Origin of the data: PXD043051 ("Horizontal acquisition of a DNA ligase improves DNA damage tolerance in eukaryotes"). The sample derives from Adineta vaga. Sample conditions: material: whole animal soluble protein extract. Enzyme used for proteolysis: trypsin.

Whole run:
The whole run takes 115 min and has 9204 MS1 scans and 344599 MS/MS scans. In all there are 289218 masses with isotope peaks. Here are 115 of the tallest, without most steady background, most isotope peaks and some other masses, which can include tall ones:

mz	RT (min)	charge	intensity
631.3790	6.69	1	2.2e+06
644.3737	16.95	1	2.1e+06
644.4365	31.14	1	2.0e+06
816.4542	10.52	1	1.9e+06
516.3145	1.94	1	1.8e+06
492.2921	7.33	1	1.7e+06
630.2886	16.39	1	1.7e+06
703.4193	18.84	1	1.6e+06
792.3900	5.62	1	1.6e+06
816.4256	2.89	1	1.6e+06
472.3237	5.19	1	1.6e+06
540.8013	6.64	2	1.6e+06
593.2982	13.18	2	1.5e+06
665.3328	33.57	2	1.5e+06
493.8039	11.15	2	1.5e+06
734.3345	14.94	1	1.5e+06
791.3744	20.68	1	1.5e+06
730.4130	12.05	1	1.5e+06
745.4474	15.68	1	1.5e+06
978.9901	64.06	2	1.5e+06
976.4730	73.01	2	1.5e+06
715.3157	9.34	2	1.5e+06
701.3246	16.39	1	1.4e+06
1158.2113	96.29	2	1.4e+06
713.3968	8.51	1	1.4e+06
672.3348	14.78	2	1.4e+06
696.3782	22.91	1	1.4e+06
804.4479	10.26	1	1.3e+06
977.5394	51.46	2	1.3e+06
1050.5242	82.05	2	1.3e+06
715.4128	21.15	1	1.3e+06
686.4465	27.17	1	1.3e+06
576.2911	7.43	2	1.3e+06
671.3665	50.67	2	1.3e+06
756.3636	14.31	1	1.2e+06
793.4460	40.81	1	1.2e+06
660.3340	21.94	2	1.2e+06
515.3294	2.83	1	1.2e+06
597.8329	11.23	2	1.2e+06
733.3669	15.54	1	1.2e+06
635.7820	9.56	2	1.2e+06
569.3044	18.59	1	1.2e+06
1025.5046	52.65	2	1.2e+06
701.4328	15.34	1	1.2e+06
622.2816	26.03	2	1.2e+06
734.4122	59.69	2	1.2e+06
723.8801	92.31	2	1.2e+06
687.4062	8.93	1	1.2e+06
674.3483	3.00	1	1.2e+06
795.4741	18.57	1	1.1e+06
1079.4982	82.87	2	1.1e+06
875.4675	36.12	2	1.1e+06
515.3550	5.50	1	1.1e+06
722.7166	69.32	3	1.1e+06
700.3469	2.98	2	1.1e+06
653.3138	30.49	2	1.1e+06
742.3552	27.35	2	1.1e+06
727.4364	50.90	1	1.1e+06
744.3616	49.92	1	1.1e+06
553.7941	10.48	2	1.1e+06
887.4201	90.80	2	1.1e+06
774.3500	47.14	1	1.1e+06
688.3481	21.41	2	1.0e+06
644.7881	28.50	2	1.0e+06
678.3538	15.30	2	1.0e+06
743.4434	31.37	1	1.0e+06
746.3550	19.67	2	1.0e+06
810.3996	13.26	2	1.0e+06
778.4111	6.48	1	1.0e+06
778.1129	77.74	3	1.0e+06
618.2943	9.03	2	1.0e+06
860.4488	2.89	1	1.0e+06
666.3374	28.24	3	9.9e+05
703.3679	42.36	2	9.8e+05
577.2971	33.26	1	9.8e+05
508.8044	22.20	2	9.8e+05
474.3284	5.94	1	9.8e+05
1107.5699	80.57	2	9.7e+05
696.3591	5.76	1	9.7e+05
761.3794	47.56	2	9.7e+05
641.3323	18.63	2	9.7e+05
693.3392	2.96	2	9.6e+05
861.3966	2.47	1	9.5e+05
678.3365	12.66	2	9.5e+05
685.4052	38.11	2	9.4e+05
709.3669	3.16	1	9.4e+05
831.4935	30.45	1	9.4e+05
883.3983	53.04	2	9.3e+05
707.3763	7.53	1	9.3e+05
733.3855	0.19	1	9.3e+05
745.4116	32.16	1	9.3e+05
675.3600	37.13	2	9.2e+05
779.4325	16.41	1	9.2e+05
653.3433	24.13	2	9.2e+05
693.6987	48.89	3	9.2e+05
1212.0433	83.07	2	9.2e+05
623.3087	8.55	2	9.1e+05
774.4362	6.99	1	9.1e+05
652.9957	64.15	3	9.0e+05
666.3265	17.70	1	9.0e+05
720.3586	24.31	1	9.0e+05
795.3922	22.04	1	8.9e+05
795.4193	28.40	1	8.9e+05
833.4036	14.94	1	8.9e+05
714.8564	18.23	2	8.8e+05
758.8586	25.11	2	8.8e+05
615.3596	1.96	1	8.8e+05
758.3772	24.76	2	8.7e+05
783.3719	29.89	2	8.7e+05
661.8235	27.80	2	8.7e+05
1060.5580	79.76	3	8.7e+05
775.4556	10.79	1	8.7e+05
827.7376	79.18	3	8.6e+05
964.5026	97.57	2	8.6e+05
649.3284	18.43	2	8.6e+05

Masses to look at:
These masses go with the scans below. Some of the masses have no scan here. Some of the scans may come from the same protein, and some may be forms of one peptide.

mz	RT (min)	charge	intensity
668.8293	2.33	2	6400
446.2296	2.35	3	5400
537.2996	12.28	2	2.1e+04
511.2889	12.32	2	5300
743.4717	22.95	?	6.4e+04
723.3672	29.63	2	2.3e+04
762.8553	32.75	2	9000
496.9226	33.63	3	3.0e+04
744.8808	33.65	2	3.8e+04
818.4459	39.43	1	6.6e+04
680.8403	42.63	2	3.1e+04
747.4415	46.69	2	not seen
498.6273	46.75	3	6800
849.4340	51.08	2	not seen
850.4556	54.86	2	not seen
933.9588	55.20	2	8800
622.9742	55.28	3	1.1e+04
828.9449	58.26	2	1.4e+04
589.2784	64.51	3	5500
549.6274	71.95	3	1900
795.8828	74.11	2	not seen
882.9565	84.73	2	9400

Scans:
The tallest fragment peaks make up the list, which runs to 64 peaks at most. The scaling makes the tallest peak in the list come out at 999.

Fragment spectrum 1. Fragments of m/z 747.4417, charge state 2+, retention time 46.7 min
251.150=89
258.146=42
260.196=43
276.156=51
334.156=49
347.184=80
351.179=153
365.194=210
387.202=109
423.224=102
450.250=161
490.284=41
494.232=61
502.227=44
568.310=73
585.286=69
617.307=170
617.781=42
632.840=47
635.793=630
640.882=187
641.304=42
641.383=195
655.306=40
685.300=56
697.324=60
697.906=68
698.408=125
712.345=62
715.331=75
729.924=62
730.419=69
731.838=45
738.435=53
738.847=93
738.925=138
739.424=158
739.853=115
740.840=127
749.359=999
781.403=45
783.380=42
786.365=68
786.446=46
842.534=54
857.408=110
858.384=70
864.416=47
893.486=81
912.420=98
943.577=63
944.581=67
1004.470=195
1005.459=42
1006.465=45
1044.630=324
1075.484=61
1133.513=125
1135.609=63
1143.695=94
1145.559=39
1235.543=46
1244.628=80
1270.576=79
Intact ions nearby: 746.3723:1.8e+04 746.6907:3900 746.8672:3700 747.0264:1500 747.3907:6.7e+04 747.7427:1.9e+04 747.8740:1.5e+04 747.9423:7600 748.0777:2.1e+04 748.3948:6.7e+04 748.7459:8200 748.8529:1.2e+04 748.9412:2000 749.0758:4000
Suggested sequence: VNHVTTQLIEVIK 0.99
Interpreted peaks:
260.196,y2
334.156,b3-NH3
351.179,b3
450.250,b4
568.310,b10^2
640.882,y11^2
641.383,y11^2 iso1
697.906,y12^2
738.435,prec-H2O^2
738.925,prec-NH3^2
739.424,prec-NH3^2 iso1
842.534,y7
893.486,b8
943.577,y8
944.581,y8 iso1
1044.630,y9
1135.609,b10
1143.695,y10

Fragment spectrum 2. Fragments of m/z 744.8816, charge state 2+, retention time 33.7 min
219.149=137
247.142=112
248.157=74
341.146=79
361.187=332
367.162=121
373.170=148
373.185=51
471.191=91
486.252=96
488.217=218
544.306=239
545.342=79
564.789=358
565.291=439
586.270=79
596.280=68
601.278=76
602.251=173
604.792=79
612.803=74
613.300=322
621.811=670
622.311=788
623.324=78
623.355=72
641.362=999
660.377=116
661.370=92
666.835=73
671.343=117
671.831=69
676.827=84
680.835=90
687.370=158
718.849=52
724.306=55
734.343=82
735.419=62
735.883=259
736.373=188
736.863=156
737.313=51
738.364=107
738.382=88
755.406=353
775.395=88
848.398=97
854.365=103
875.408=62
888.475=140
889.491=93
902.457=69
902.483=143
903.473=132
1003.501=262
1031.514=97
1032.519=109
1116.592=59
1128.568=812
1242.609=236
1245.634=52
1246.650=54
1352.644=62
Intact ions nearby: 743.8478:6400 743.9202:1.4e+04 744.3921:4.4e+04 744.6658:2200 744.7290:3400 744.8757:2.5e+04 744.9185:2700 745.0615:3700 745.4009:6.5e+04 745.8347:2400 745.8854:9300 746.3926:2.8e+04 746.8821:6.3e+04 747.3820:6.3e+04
Suggested sequence: DKEIDLDDELRK 0.99
Interpreted peaks:
373.170,b3
486.252,b4
545.342,y4
601.278,b5
623.324,y10^2
660.377,y5
671.831,b11^2
687.370,y11^2
735.883,prec-H2O^2
736.373,prec-NH3^2
775.395,y6
888.475,y7
1003.501,y8
1116.592,y9
1245.634,y10

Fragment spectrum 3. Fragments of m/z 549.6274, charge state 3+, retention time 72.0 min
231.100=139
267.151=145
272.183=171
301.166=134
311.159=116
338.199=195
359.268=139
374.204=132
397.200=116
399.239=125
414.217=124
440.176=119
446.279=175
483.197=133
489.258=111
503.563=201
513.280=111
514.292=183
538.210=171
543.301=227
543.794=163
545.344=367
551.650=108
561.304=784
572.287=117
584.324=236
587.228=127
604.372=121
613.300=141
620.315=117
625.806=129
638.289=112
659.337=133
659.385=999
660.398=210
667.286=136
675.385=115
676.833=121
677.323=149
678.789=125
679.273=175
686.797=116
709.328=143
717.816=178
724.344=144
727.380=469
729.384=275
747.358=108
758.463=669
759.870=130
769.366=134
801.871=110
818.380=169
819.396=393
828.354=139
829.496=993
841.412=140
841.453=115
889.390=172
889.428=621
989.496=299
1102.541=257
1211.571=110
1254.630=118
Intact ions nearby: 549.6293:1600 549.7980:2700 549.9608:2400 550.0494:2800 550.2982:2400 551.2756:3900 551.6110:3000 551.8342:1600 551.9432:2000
Suggested sequence: KLGFDPC[+57.0215]AVNWLVK 0.99
Interpreted peaks:
359.268,y3
399.239,int(WLV)
414.217,int(NWL)
446.279,b4
543.301,b5-H2O
543.794,y9^2
545.344,y4
561.304,b5
659.385,y5
758.463,y6
818.380,b7
829.496,y7
889.428,b8
1102.541,b10

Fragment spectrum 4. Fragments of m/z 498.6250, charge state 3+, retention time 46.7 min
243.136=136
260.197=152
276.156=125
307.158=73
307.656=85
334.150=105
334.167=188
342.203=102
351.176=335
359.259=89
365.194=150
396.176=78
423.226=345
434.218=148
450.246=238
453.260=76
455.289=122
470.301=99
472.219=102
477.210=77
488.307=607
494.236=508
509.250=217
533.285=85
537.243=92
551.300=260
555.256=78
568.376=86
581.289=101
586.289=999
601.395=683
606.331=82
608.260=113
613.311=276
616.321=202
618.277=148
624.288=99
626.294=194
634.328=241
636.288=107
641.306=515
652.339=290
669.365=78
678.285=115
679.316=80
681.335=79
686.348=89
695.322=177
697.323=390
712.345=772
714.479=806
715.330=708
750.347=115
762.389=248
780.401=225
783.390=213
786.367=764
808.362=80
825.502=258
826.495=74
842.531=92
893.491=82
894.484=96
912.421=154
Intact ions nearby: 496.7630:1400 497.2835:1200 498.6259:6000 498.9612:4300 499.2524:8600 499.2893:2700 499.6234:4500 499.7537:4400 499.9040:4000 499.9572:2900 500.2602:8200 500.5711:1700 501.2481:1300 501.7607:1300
Same neutral mass as scan 1, at another charge and at about the same time. Recurring here: scan 1's b3, b4, b8, y2 and y7.
Suggested sequence: VNHVTTQLIEVIK 0.99
Interpreted peaks:
260.197,y2
276.156,b5^2
334.150,b3-NH3
342.203,int(IEV)
351.176,b3
359.259,y3
450.246,b4
455.289,int(LIEV)
470.301,y4-H2O
488.307,y4
533.285,b5-H2O
551.300,b5
601.395,y5
634.328,b6-H2O
652.339,b6
714.479,y6
762.389,b7-H2O
780.401,b7
825.502,y7-NH3
842.531,y7
893.491,b8

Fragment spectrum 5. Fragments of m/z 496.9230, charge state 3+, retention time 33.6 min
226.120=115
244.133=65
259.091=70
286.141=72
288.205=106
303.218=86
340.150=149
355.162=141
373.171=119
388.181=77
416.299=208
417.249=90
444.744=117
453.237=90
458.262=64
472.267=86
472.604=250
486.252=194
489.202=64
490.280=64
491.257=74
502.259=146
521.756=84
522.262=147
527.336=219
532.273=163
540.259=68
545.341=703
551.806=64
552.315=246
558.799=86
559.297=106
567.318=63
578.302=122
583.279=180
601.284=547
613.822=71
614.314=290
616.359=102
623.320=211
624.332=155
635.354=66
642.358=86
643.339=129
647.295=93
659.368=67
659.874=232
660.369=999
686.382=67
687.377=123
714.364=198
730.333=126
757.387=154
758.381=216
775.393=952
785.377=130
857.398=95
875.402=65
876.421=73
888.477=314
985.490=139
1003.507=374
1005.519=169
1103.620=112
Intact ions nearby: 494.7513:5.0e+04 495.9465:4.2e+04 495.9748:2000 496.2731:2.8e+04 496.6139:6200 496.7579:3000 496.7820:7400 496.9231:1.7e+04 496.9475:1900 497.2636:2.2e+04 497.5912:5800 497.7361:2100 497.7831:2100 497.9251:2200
The same neutral mass as scan 2, in a different charge state and at about the same time. The peaks in common include scan 2's b5, y4, y5, y6, y7, y8, y10^2 and y11^2.
Suggested sequence: DKEIDLDDELRK 0.99
Interpreted peaks:
226.120,b2-H2O
244.133,b2
303.218,y2
355.162,b3-H2O
373.171,b3
416.299,y3
444.744,y7^2
458.262,a4
486.252,b4
502.259,y8^2
527.336,y4-H2O
545.341,y4
558.799,y9^2
559.297,y9^2 iso1
583.279,b5-H2O
601.284,b5
614.314,y10-H2O^2
623.320,y10^2
642.358,y5-H2O
643.339,y5-NH3
660.369,y5
687.377,y11^2
714.364,b6
757.387,y6-H2O
758.381,y6-NH3
775.393,y6
888.477,y7
985.490,y8-H2O
1003.507,y8

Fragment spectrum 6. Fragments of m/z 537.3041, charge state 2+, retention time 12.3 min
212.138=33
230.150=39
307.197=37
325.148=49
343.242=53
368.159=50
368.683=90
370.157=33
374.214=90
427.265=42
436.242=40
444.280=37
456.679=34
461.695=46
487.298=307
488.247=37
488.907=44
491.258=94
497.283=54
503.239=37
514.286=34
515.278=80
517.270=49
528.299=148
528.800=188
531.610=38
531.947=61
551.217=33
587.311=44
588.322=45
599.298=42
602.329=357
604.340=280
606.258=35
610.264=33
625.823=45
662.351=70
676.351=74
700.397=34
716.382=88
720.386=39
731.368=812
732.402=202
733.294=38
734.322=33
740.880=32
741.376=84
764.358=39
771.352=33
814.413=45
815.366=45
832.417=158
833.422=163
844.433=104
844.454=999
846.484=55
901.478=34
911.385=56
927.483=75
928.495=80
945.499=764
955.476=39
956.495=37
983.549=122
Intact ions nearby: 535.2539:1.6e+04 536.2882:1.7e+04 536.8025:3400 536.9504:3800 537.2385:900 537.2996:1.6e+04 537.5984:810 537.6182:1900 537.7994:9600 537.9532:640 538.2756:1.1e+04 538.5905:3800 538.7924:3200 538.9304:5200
Suggested sequence: KTIEDIQAR 0.95
Interpreted peaks:
212.138,b2-H2O
230.150,b2
374.214,y3
487.298,y4
528.299,prec-H2O^2
528.800,prec-H2O^2 iso1
587.311,b5
602.329,y5
700.397,b6
731.368,y6
844.454,y7
927.483,y8-H2O
945.499,y8

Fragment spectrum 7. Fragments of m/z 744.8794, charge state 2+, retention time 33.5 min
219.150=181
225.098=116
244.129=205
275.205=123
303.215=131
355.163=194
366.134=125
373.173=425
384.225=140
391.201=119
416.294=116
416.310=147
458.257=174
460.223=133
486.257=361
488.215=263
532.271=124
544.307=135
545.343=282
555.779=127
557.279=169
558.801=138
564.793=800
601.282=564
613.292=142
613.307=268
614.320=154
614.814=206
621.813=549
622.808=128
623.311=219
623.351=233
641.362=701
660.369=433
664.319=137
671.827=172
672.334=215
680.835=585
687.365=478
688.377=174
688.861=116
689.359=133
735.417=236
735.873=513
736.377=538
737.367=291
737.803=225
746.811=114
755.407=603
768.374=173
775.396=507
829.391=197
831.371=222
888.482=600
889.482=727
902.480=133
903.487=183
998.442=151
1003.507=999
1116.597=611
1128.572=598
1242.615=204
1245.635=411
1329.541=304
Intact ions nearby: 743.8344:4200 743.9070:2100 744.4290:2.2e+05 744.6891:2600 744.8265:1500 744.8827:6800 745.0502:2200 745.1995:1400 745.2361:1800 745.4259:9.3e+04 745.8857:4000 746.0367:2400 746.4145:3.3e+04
Same neutral mass as scan 5, in a different charge state and at about the same time. Recurring here: that scan's y4, y5, y6, y7, y8, y9^2, y10^2 and y11^2.
Suggested sequence: DKEIDLDDELRK 0.99
Interpreted peaks:
244.129,b2
303.215,y2
355.163,b3-H2O
373.173,b3
416.294,y3
486.257,b4
545.343,y4
558.801,y9^2
601.282,b5
614.320,y10-H2O^2
614.814,y10-NH3^2
623.311,y10^2
660.369,y5
671.827,b11^2
672.334,b11^2 iso1
687.365,y11^2
735.873,prec-H2O^2
736.377,prec-NH3^2
775.396,y6
829.391,b7
888.482,y7
1003.507,y8
1116.597,y9
1245.635,y10

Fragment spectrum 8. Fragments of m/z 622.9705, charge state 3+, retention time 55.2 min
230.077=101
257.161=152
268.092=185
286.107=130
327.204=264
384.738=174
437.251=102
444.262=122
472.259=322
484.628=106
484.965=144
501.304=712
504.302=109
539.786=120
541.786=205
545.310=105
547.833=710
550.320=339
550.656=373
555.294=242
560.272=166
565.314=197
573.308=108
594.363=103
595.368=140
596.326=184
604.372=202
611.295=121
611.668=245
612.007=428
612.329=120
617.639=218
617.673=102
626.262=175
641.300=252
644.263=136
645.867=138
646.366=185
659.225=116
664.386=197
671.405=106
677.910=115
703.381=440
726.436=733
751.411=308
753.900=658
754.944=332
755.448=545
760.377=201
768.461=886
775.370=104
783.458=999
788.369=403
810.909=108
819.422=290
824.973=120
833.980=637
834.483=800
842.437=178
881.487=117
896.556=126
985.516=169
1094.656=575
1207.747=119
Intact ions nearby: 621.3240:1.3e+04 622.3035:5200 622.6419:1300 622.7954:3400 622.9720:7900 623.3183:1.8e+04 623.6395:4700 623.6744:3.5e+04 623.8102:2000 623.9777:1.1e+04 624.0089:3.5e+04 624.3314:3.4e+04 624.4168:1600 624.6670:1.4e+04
Suggested sequence: DNMTDVIVHHLTTDQK 0.90
Interpreted peaks:
230.077,b2
257.161,y2-H2O
539.786,y9^2
596.326,y10^2
645.867,y11^2
646.366,y11^2 iso1
659.225,b6-NH3
703.381,y12^2
753.900,y13^2
788.369,b14-NH3^2
810.909,y14-NH3^2
819.422,y14^2
842.437,y7

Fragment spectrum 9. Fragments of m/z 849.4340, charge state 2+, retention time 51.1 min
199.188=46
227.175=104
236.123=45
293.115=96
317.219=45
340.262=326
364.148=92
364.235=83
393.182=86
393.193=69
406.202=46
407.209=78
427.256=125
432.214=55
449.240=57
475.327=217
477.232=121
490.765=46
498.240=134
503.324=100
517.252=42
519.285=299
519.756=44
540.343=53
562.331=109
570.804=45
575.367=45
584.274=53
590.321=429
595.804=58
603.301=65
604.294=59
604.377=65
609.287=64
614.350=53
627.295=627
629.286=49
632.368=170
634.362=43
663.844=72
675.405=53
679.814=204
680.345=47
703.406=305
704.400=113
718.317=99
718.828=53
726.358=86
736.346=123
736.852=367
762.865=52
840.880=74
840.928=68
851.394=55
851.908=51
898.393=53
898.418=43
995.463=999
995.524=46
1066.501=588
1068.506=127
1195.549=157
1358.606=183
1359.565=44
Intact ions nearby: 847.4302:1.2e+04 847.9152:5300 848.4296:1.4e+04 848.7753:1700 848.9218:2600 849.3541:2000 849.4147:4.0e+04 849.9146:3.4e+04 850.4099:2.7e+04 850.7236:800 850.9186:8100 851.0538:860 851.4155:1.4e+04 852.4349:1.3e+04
Suggested sequence: ILIYEAPGDVPHDMK 0.50; or ILLYEAPGDVPHDMK 0.50
I/L variants: identical fragment masses.
Interpreted peaks, taking the likeliest candidate:
227.175,b2
293.115,int(YE)
340.262,b3
393.182,y3
406.202,int(IYE)
475.327,a4
498.240,y9^2
503.324,b4
519.285,int(LIYE)
604.377,a5
609.287,y5-H2O
614.350,b5-H2O
627.295,y5
632.368,b5
679.814,y12^2
703.406,b6
726.358,y6
736.346,y13^2
840.928,prec-NH3^2
898.418,y8
995.463,y9
1066.501,y10
1195.549,y11
1358.606,y12

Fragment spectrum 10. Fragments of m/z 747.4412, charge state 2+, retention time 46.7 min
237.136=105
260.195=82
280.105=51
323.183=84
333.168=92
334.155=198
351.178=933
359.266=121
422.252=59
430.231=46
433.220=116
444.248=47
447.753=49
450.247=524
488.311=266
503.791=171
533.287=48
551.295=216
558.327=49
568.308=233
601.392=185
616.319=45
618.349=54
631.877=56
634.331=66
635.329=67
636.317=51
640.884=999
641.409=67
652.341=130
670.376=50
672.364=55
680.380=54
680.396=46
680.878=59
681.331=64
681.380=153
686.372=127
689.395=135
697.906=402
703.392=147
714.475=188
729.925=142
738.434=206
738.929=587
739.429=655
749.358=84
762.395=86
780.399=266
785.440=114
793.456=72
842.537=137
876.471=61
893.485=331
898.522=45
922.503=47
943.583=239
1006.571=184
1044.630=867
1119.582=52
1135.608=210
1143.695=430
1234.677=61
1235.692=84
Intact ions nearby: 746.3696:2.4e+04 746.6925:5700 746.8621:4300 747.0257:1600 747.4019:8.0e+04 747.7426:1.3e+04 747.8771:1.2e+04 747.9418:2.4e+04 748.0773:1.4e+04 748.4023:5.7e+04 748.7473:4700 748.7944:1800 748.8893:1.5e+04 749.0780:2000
The same precursor as scan 1 and at about the same time. The peaks in common include that scan's b10^2, y2, y7, y8, y9, y10, y11^2 and y12^2.
Suggested sequence: VNHVTTQLIEVIK 0.99
Interpreted peaks:
237.136,int(HV)
260.195,y2
323.183,a3
333.168,b3-H2O
334.155,b3-NH3
351.178,b3
359.266,y3
422.252,a4
430.231,int(VTTQ)
433.220,b4-NH3
444.248,int(TTQL)
450.247,b4
488.311,y4
503.791,b9^2
533.287,b5-H2O
551.295,b5
568.308,b10^2
601.392,y5
631.877,y11-H2O^2
634.331,b6-H2O
640.884,y11^2
652.341,b6
689.395,y12-NH3^2
697.906,y12^2
714.475,y6
738.434,prec-H2O^2
738.929,prec-NH3^2
739.429,prec-NH3^2 iso1
762.395,b7-H2O
780.399,b7
842.537,y7
893.485,b8
943.583,y8
1006.571,b9
1044.630,y9
1135.608,b10
1143.695,y10
1234.677,b11

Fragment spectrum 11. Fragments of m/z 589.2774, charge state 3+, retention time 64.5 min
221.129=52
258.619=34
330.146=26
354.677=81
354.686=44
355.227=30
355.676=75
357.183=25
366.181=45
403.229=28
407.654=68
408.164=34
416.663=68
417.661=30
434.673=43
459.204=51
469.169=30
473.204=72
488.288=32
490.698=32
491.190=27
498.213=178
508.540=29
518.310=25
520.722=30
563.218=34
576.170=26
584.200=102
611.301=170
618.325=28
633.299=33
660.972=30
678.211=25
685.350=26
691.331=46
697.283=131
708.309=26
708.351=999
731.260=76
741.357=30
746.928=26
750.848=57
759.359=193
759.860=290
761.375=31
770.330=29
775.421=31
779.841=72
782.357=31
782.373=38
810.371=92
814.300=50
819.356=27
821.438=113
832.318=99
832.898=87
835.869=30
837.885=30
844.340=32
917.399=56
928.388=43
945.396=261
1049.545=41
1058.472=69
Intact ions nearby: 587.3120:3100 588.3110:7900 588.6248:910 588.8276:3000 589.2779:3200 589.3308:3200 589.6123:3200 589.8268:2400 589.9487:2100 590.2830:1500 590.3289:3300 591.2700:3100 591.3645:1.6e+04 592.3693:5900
Suggested sequence: TFTDDHDLLPLC[+57.0215]YR 0.99
Interpreted peaks:
221.129,a2
354.677,y5^2
366.181,int(HDL)
407.654,b7-H2O^2
416.663,b7^2
469.169,int(TDDH)
473.204,b8^2
498.213,y3
611.301,y4
691.331,y5-NH3
708.351,y5
750.848,y12-NH3^2
759.359,y12^2
759.860,y12^2 iso1
814.300,b7-H2O
821.438,y6
832.318,b7
832.898,y13^2
917.399,a8
945.396,b8
1049.545,y8
1058.472,b9

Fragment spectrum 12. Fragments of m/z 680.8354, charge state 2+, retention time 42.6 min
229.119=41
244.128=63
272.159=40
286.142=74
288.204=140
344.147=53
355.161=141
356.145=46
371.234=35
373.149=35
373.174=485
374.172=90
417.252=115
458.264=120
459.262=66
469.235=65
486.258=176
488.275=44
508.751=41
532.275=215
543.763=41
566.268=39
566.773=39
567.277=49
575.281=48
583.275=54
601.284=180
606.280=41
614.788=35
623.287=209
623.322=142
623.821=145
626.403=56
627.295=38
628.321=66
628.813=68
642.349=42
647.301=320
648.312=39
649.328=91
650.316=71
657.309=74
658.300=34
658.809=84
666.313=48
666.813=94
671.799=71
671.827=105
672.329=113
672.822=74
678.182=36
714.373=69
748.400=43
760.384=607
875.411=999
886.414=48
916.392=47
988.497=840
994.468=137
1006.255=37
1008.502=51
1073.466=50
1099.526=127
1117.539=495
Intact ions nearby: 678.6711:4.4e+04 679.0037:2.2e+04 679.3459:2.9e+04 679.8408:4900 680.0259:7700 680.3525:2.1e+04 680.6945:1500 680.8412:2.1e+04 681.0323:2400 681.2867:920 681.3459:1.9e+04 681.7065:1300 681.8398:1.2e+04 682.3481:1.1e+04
Relative to scan 7, the neutral mass is about 128.09 Da lighter. Recurring here: that scan's b2, b3, b4 and b5. Shifted by that mass: scan 7's y3 to 288.204 (y2 here), y5 to 532.275 (y4 here), y6 to 647.301 (y5 here), y7 to 760.384 (y6 here), y8 to 875.411 (y7 here).
Suggested sequence: DKEIDLDDELR 0.99
Interpreted peaks:
229.119,int(ID)
244.128,b2
288.204,y2
344.147,int(DLD)
355.161,b3-H2O
356.145,b3-NH3
373.174,b3
458.264,a4
469.235,b4-NH3
486.258,b4
532.275,y4
583.275,b5-H2O
601.284,b5
623.322,y10^2
623.821,y10^2 iso1
647.301,y5
671.827,prec-H2O^2
672.329,prec-H2O^2 iso1
714.373,b6
760.384,y6
875.411,y7
988.497,y8
1073.466,b9
1099.526,y9-H2O
1117.539,y9

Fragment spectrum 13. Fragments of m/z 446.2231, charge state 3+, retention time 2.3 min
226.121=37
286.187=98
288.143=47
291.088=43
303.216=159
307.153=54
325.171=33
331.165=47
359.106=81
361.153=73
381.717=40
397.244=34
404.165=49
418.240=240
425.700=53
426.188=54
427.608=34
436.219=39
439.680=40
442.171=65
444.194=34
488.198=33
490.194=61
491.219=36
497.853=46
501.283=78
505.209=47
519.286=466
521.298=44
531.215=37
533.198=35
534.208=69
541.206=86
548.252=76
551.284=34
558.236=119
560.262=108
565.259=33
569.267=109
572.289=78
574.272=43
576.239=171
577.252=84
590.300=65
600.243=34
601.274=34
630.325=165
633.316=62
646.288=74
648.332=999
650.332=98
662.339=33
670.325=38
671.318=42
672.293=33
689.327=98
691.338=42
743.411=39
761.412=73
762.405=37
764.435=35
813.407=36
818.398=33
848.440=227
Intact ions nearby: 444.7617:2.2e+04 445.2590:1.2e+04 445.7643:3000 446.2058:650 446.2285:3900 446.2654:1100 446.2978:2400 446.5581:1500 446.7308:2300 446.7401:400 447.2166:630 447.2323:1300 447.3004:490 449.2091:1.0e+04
Suggested sequence: AKEC[+57.0215]SIETDKR 0.99
Interpreted peaks:
286.187,y2-NH3
303.216,y2
361.153,int(C[+57.0215]SI)
418.240,y3
490.194,int(EC[+57.0215]SI)
501.283,y4-H2O
505.209,int(KEC[+57.0215]S)
519.286,y4
548.252,a5
558.236,b5-H2O
560.262,y9-H2O^2
569.267,y9^2
576.239,b5
630.325,y5-H2O
633.316,y10^2
648.332,y5
671.318,b6-H2O
672.293,b6-NH3
689.327,b6
743.411,y6-H2O
761.412,y6
848.440,y7

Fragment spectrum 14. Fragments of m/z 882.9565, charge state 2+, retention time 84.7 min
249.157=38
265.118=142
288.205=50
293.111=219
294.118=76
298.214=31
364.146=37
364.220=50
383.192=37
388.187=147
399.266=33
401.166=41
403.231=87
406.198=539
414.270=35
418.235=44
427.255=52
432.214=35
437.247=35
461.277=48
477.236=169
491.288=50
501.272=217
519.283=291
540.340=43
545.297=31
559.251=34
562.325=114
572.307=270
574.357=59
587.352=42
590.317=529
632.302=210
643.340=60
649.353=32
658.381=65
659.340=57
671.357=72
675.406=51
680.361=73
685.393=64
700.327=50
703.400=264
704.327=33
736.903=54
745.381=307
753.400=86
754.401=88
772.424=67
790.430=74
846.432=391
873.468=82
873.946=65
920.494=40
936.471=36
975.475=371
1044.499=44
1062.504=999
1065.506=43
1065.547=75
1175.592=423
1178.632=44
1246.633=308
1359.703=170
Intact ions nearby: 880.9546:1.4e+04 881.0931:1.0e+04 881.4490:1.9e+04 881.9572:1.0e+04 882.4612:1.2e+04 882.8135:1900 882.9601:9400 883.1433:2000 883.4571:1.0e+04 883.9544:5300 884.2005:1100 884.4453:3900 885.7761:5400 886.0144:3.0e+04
Suggested sequence: EYLIALSETLNDDLR 0.50; or EYLLALSETLNDDLR 0.50
I/L variants: identical fragment masses.
Interpreted peaks, taking the likeliest candidate:
265.118,a2
288.205,y2
293.111,b2
298.214,int(LIA)
388.187,b3-H2O
403.231,y3
406.198,b3
461.277,int(YLIA)
491.288,a4
501.272,b4-H2O
519.283,b4
562.325,a5
572.307,b5-H2O
590.317,b5
632.302,y5
671.357,y12-H2O^2
675.406,a6
680.361,y12^2
685.393,b6-H2O
703.400,b6
736.903,y13^2
745.381,y6
772.424,b7-H2O
790.430,b7
846.432,y7
873.946,prec-H2O^2
975.475,y8
1044.499,y9-H2O
1062.504,y9
1175.592,y10
1246.633,y11
1359.703,y12

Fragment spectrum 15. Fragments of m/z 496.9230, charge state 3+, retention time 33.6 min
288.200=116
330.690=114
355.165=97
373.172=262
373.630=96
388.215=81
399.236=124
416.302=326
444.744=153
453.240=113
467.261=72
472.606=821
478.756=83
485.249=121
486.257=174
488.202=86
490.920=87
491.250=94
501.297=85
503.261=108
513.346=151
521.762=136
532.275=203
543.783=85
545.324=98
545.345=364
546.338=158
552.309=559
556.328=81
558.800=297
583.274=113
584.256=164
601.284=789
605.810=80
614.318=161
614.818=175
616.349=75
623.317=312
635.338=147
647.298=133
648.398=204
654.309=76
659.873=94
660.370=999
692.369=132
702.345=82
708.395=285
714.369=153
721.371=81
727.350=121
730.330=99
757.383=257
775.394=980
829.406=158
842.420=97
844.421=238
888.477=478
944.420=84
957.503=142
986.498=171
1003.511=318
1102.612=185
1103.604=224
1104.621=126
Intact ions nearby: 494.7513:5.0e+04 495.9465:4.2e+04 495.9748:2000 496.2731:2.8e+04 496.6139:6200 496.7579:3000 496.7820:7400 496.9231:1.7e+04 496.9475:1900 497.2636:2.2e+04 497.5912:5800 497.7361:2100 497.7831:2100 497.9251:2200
The same precursor as scan 5 and at about the same time. The peaks in common include scan 5's y4, y5, y6, y7, y7^2, y8, y9^2 and y10^2.
Suggested sequence: DKEIDLDDELRK 0.99
Interpreted peaks:
330.690,y5^2
355.165,b3-H2O
373.172,b3
399.236,int(ELR)
416.302,y3
444.744,y7^2
486.257,b4
490.920,prec-H2O^3
491.250,prec-NH3^3
545.345,y4
558.800,y9^2
583.274,b5-H2O
584.256,b5-NH3
601.284,b5
614.318,y10-H2O^2
614.818,y10-NH3^2
623.317,y10^2
660.370,y5
714.369,b6
757.383,y6-H2O
775.394,y6
829.406,b7
888.477,y7
944.420,b8
986.498,y8-NH3
1003.511,y8

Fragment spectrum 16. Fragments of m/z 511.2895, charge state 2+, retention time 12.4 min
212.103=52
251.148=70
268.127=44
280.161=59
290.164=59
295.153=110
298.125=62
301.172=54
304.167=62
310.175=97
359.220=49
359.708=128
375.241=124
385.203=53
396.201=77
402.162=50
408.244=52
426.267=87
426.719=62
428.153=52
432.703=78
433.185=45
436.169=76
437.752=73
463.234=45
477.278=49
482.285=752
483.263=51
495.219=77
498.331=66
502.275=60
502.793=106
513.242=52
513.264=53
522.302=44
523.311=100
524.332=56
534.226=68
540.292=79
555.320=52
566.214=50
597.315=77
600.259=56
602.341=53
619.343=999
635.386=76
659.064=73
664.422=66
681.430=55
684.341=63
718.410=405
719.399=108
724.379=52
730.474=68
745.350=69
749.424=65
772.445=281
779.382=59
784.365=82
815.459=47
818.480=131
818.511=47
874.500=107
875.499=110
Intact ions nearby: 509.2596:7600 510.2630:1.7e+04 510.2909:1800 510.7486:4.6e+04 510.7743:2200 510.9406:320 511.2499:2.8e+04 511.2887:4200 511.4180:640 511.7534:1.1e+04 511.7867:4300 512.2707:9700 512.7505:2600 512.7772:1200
Suggested sequence: FGVVHGIHR 0.99
Interpreted peaks:
251.148,int(IH)
295.153,y2-NH3
304.167,b3
310.175,y5^2
359.708,y6^2
437.752,y8^2
482.285,y4
540.292,b5
597.315,b6
619.343,y5
718.410,y6
874.500,y8
875.499,y8 iso1

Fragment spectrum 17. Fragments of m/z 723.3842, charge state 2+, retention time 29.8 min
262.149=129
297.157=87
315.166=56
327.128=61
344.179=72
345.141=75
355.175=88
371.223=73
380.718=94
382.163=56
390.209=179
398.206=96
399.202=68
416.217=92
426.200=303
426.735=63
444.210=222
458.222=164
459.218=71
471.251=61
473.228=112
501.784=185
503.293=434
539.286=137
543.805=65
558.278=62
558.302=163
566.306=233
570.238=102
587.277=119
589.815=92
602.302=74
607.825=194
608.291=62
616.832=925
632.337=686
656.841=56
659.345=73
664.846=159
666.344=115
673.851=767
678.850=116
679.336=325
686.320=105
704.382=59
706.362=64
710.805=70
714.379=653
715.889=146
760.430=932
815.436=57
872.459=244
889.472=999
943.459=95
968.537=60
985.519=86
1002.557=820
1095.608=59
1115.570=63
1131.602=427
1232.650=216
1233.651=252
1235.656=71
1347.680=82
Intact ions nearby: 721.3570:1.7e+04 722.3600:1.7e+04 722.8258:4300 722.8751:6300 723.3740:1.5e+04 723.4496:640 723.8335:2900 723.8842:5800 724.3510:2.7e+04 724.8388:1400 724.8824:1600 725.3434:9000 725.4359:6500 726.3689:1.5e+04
Suggested sequence: VNTELEKELQSR 0.99
Interpreted peaks:
262.149,y2
297.157,b3-H2O
315.166,b3
327.128,int(NTE-H2O)
344.179,int(TEL)
345.141,int(NTE)
380.718,y6^2
390.209,y3
399.202,b7-NH3^2
416.217,a4
426.200,b4-H2O
444.210,b4
458.222,int(NTEL)
473.228,int(TELE)
501.784,y8^2
503.293,y4
539.286,b5-H2O
566.306,y9^2
607.825,y10-H2O^2
616.832,y10^2
632.337,y5
664.846,y11-H2O^2
673.851,y11^2
714.379,prec-H2O^2
760.430,y6
872.459,y7-NH3
889.472,y7
985.519,y8-NH3
1002.557,y8
1131.602,y9
1232.650,y10
1233.651,y10 iso1

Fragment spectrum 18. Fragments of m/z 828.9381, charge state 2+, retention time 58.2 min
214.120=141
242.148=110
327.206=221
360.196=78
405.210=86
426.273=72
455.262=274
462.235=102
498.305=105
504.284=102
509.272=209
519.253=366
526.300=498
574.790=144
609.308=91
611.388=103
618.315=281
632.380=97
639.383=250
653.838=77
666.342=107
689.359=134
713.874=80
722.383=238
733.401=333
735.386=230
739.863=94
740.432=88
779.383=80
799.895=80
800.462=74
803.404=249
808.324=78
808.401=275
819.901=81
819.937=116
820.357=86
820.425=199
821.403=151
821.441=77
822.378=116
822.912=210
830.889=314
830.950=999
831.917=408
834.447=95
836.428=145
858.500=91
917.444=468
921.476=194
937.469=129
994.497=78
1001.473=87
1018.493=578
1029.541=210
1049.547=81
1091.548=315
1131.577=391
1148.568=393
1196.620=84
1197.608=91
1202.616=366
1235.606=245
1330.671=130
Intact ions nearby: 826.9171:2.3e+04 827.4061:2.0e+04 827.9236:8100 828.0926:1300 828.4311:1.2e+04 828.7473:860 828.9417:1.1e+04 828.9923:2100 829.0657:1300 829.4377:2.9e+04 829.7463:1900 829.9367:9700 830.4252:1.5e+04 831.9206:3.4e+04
Suggested sequence: NVLQALTNNAVNETR 0.99
Interpreted peaks:
214.120,b2
242.148,int(LQ)
327.206,b3
405.210,y3
426.273,int(LQAL)
455.262,b4
498.305,a5
509.272,b5-NH3
519.253,y4
526.300,b5
611.388,a6
618.315,y5
639.383,b6
689.359,y6
713.874,y13-NH3^2
722.383,y13^2
740.432,b7
803.404,y7
819.937,prec-H2O^2
820.425,prec-NH3^2
917.444,y8
1001.473,y9-NH3
1018.493,y9
1131.577,y10
1202.616,y11
1330.671,y12

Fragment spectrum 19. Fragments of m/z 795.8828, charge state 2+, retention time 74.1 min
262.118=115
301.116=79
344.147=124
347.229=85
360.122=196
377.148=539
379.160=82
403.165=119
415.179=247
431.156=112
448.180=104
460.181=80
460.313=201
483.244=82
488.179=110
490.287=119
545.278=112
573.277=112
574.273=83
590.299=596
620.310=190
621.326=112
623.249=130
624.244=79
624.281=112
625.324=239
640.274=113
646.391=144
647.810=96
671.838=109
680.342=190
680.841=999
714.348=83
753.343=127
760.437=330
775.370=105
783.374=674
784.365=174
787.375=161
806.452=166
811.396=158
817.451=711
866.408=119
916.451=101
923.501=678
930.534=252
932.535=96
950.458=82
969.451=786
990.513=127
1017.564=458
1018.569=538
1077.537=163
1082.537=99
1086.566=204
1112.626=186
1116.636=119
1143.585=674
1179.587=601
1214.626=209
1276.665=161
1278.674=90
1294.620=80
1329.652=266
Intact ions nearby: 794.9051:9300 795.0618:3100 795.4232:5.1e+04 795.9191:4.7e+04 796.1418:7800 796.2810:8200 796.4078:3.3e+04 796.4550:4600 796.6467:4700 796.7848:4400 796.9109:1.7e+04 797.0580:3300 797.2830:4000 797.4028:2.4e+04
Suggested sequence: FNDAGYYNWLLSK 0.99
Interpreted peaks:
262.118,b2
301.116,int(NDA)
347.229,y3
360.122,b3-NH3
377.148,b3
431.156,b4-NH3
448.180,b4
460.313,y4
488.179,b5-NH3
646.391,y5
760.437,y6
787.375,prec-NH3^2
923.501,y7
1086.566,y8
1143.585,y9
1214.626,y10
1329.652,y11
Probably mixed in: ELAC[+57.0215]VSLPVMITEK [z=2] - y4 490.287, y5 621.326, y7 817.451, y8 930.534, y9 1017.564, y10 1116.636, y11 1276.665

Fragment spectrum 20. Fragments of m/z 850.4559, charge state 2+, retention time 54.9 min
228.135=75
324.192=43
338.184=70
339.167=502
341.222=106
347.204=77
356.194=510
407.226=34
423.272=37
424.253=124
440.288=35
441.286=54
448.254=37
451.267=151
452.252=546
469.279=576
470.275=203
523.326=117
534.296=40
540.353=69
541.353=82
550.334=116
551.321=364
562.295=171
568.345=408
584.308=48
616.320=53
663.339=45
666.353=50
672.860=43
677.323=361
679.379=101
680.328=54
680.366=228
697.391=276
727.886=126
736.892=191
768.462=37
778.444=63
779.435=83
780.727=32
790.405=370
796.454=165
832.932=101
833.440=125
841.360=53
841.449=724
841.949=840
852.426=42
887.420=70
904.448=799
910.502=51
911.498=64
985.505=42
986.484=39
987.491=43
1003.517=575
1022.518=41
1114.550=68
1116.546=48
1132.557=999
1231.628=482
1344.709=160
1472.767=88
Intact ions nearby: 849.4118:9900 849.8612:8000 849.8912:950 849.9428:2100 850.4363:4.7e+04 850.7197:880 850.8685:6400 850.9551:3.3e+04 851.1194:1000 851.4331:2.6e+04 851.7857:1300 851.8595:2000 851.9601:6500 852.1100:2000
Suggested sequence: QVQLVEVNLDNTTAR 0.99
Interpreted peaks:
228.135,b2
338.184,b3-H2O
339.167,b3-NH3
347.204,y3
356.194,b3
440.288,int(VQLV)
448.254,y4
451.267,b4-H2O
452.252,b4-NH3
469.279,b4
540.353,a5
550.334,b5-H2O
551.321,b5-NH3
562.295,y5
568.345,b5
616.320,y11^2
672.860,y12^2
677.323,y6
679.379,b6-H2O
680.366,b6-NH3
697.391,b6
727.886,y13-H2O^2
736.892,y13^2
768.462,a7
778.444,b7-H2O
779.435,b7-NH3
790.405,y7
796.454,b7
841.449,prec-H2O^2
841.949,prec-NH3^2
887.420,y8-NH3
904.448,y8
910.502,b8
985.505,y9-H2O
986.484,y9-NH3
987.491,y9-NH3 iso1
1003.517,y9
1114.550,y10-H2O
1132.557,y10
1231.628,y11
1344.709,y12
1472.767,y13

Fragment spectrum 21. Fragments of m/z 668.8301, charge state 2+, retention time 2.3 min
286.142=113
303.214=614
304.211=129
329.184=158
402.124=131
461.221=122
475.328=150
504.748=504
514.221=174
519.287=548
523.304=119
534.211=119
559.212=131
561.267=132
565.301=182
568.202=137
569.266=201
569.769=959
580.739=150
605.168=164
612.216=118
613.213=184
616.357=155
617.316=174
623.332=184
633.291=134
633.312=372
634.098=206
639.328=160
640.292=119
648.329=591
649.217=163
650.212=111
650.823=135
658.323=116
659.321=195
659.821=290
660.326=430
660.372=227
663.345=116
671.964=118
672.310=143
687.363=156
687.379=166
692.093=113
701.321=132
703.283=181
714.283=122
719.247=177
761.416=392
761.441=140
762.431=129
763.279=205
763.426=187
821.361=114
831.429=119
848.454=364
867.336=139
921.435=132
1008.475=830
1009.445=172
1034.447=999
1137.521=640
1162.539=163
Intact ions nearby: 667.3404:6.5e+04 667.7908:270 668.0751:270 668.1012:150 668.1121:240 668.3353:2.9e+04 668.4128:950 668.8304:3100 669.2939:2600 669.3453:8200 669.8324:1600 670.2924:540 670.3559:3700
Same neutral mass as scan 13, in a different charge state and at about the same time. Recurring here: that scan's y2, y4, y5, y6, y7, y9^2 and y10^2.
Suggested sequence: AKEC[+57.0215]SIETDKR 0.99
Interpreted peaks:
303.214,y2
329.184,b3
504.748,y8^2
519.287,y4
559.212,b5-NH3
569.266,y9^2
633.312,y10^2
648.329,y5
659.821,prec-H2O^2
660.326,prec-NH3^2
672.310,b6-NH3
761.416,y6
831.429,y7-NH3
848.454,y7
1008.475,y8
1034.447,b9
1137.521,y9
1162.539,b10

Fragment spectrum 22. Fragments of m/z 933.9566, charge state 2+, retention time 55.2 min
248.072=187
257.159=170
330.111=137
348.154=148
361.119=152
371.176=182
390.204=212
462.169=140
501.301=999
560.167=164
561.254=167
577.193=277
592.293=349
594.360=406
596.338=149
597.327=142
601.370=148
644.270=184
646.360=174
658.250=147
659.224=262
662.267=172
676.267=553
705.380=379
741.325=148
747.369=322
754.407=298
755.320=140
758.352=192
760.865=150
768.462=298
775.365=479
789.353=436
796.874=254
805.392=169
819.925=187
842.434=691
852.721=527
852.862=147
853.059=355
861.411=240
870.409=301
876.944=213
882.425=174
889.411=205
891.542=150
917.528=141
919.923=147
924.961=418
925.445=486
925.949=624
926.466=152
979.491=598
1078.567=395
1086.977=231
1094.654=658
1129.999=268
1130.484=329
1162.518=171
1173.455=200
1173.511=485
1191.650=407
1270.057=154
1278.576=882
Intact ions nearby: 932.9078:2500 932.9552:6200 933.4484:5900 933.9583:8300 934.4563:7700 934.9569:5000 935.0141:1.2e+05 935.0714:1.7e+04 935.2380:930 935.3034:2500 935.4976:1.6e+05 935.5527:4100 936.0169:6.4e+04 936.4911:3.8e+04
Suggested sequence: DNMTDVIVHHLTTDQK 0.99
Interpreted peaks:
257.159,y2-H2O
361.119,b3
390.204,y3
462.169,b4
560.167,b5-NH3
577.193,b5
592.293,y5
596.338,y10^2
658.250,b6-H2O
659.224,b6-NH3
676.267,b6
705.380,y6
789.353,b7
796.874,b14^2
842.434,y7
870.409,b8-H2O
924.961,prec-H2O^2
925.445,prec-NH3^2
925.949,prec-NH3^2 iso1
979.491,y8
1078.567,y9
1162.518,b10
1191.650,y10

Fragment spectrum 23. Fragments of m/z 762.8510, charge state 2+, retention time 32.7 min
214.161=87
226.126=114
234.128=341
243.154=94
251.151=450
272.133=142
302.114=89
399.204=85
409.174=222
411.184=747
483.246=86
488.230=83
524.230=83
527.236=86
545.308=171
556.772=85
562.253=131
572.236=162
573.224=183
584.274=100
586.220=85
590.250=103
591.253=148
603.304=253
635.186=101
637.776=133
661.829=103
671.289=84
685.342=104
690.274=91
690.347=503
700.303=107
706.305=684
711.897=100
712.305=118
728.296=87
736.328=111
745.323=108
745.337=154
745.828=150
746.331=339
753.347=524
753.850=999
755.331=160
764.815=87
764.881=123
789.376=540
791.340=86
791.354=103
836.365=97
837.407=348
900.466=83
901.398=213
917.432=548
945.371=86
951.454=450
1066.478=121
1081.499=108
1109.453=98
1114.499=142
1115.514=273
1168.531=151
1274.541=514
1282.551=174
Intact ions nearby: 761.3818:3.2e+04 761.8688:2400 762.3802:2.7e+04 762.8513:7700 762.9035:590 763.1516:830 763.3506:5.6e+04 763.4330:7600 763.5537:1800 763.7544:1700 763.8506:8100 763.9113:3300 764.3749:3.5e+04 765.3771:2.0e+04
Suggested sequence: LHC[+57.0215]YNFSGEEIR 0.99
Interpreted peaks:
251.151,b2
409.174,b6-H2O^2
411.184,b3
603.304,y5
637.776,y10^2
690.347,y6
706.305,y11^2
753.850,prec-H2O^2
837.407,y7
951.454,y8
1114.499,y9
1274.541,y10

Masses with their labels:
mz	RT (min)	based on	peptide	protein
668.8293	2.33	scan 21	AKEC[+57.0215]SIETDKR	Uncharacterized protein (A0A815MQP3)
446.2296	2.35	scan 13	AKEC[+57.0215]SIETDKR	Uncharacterized protein (A0A815MQP3)
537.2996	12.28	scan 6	KTIEDIQAR	Uncharacterized protein (A0A815MQP3)
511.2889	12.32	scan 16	FGVVHGIHR	Intraflagellar transport protein 122 homolog (A0A814CEY3)
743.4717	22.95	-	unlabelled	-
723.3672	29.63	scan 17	VNTELEKELQSR	Uncharacterized protein (A0A815MQP3)
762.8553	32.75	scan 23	LHC[+57.0215]YNFSGEEIR	Intraflagellar transport protein 122 homolog (A0A814CEY3)
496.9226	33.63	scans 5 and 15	DKEIDLDDELRK	Uncharacterized protein (A0A815MQP3)
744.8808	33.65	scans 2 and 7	DKEIDLDDELRK	Uncharacterized protein (A0A815MQP3)
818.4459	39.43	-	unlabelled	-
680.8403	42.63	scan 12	DKEIDLDDELR	Uncharacterized protein (A0A815MQP3)
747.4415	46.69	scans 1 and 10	VNHVTTQLIEVIK	Uncharacterized protein (A0A815MQP3)
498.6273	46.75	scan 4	VNHVTTQLIEVIK	Uncharacterized protein (A0A815MQP3)
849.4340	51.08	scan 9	ILIYEAPGDVPHDMK (I or L uncertain)	Intraflagellar transport protein 122 homolog (A0A814CEY3)
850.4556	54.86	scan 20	QVQLVEVNLDNTTAR	Uncharacterized protein (A0A815MQP3)
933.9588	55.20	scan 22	DNMTDVIVHHLTTDQK	a variant or close relative of Intraflagellar transport protein 122 homolog (A0A814CEY3)
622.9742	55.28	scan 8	DNMTDVIVHHLTTDQK	a variant or close relative of Intraflagellar transport protein 122 homolog (A0A814CEY3)
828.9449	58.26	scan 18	NVLQALTNNAVNETR	Intraflagellar transport protein 122 homolog (A0A814CEY3)
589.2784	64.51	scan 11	TFTDDHDLLPLC[+57.0215]YR	Intraflagellar transport protein 122 homolog (A0A814CEY3)
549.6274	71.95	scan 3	KLGFDPC[+57.0215]AVNWLVK	Intraflagellar transport protein 122 homolog (A0A814CEY3)
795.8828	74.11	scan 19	FNDAGYYNWLLSK	Intraflagellar transport protein 122 homolog (A0A814CEY3)
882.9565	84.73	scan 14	EYLIALSETLNDDLR (I or L uncertain)	Intraflagellar transport protein 122 homolog (A0A814CEY3)

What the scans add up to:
- Scans 1, 2, 4, 5, 6, 7, 10, 12, 13, 15, 17, 20 and 21: 7 peptides of Uncharacterized protein (EDS130_LOCUS14587, A0A815MQP3, Adineta ricciae). These scans cover residues 53-64, 77-104, 125-147 and 209-217 of its 266 residues.
- Scans 3, 8, 9, 11, 14, 16, 18, 19, 22 and 23: 9 peptides of Intraflagellar transport protein 122 homolog (EDS130_LOCUS11735, A0A814CEY3, Adineta ricciae) or of its close relatives.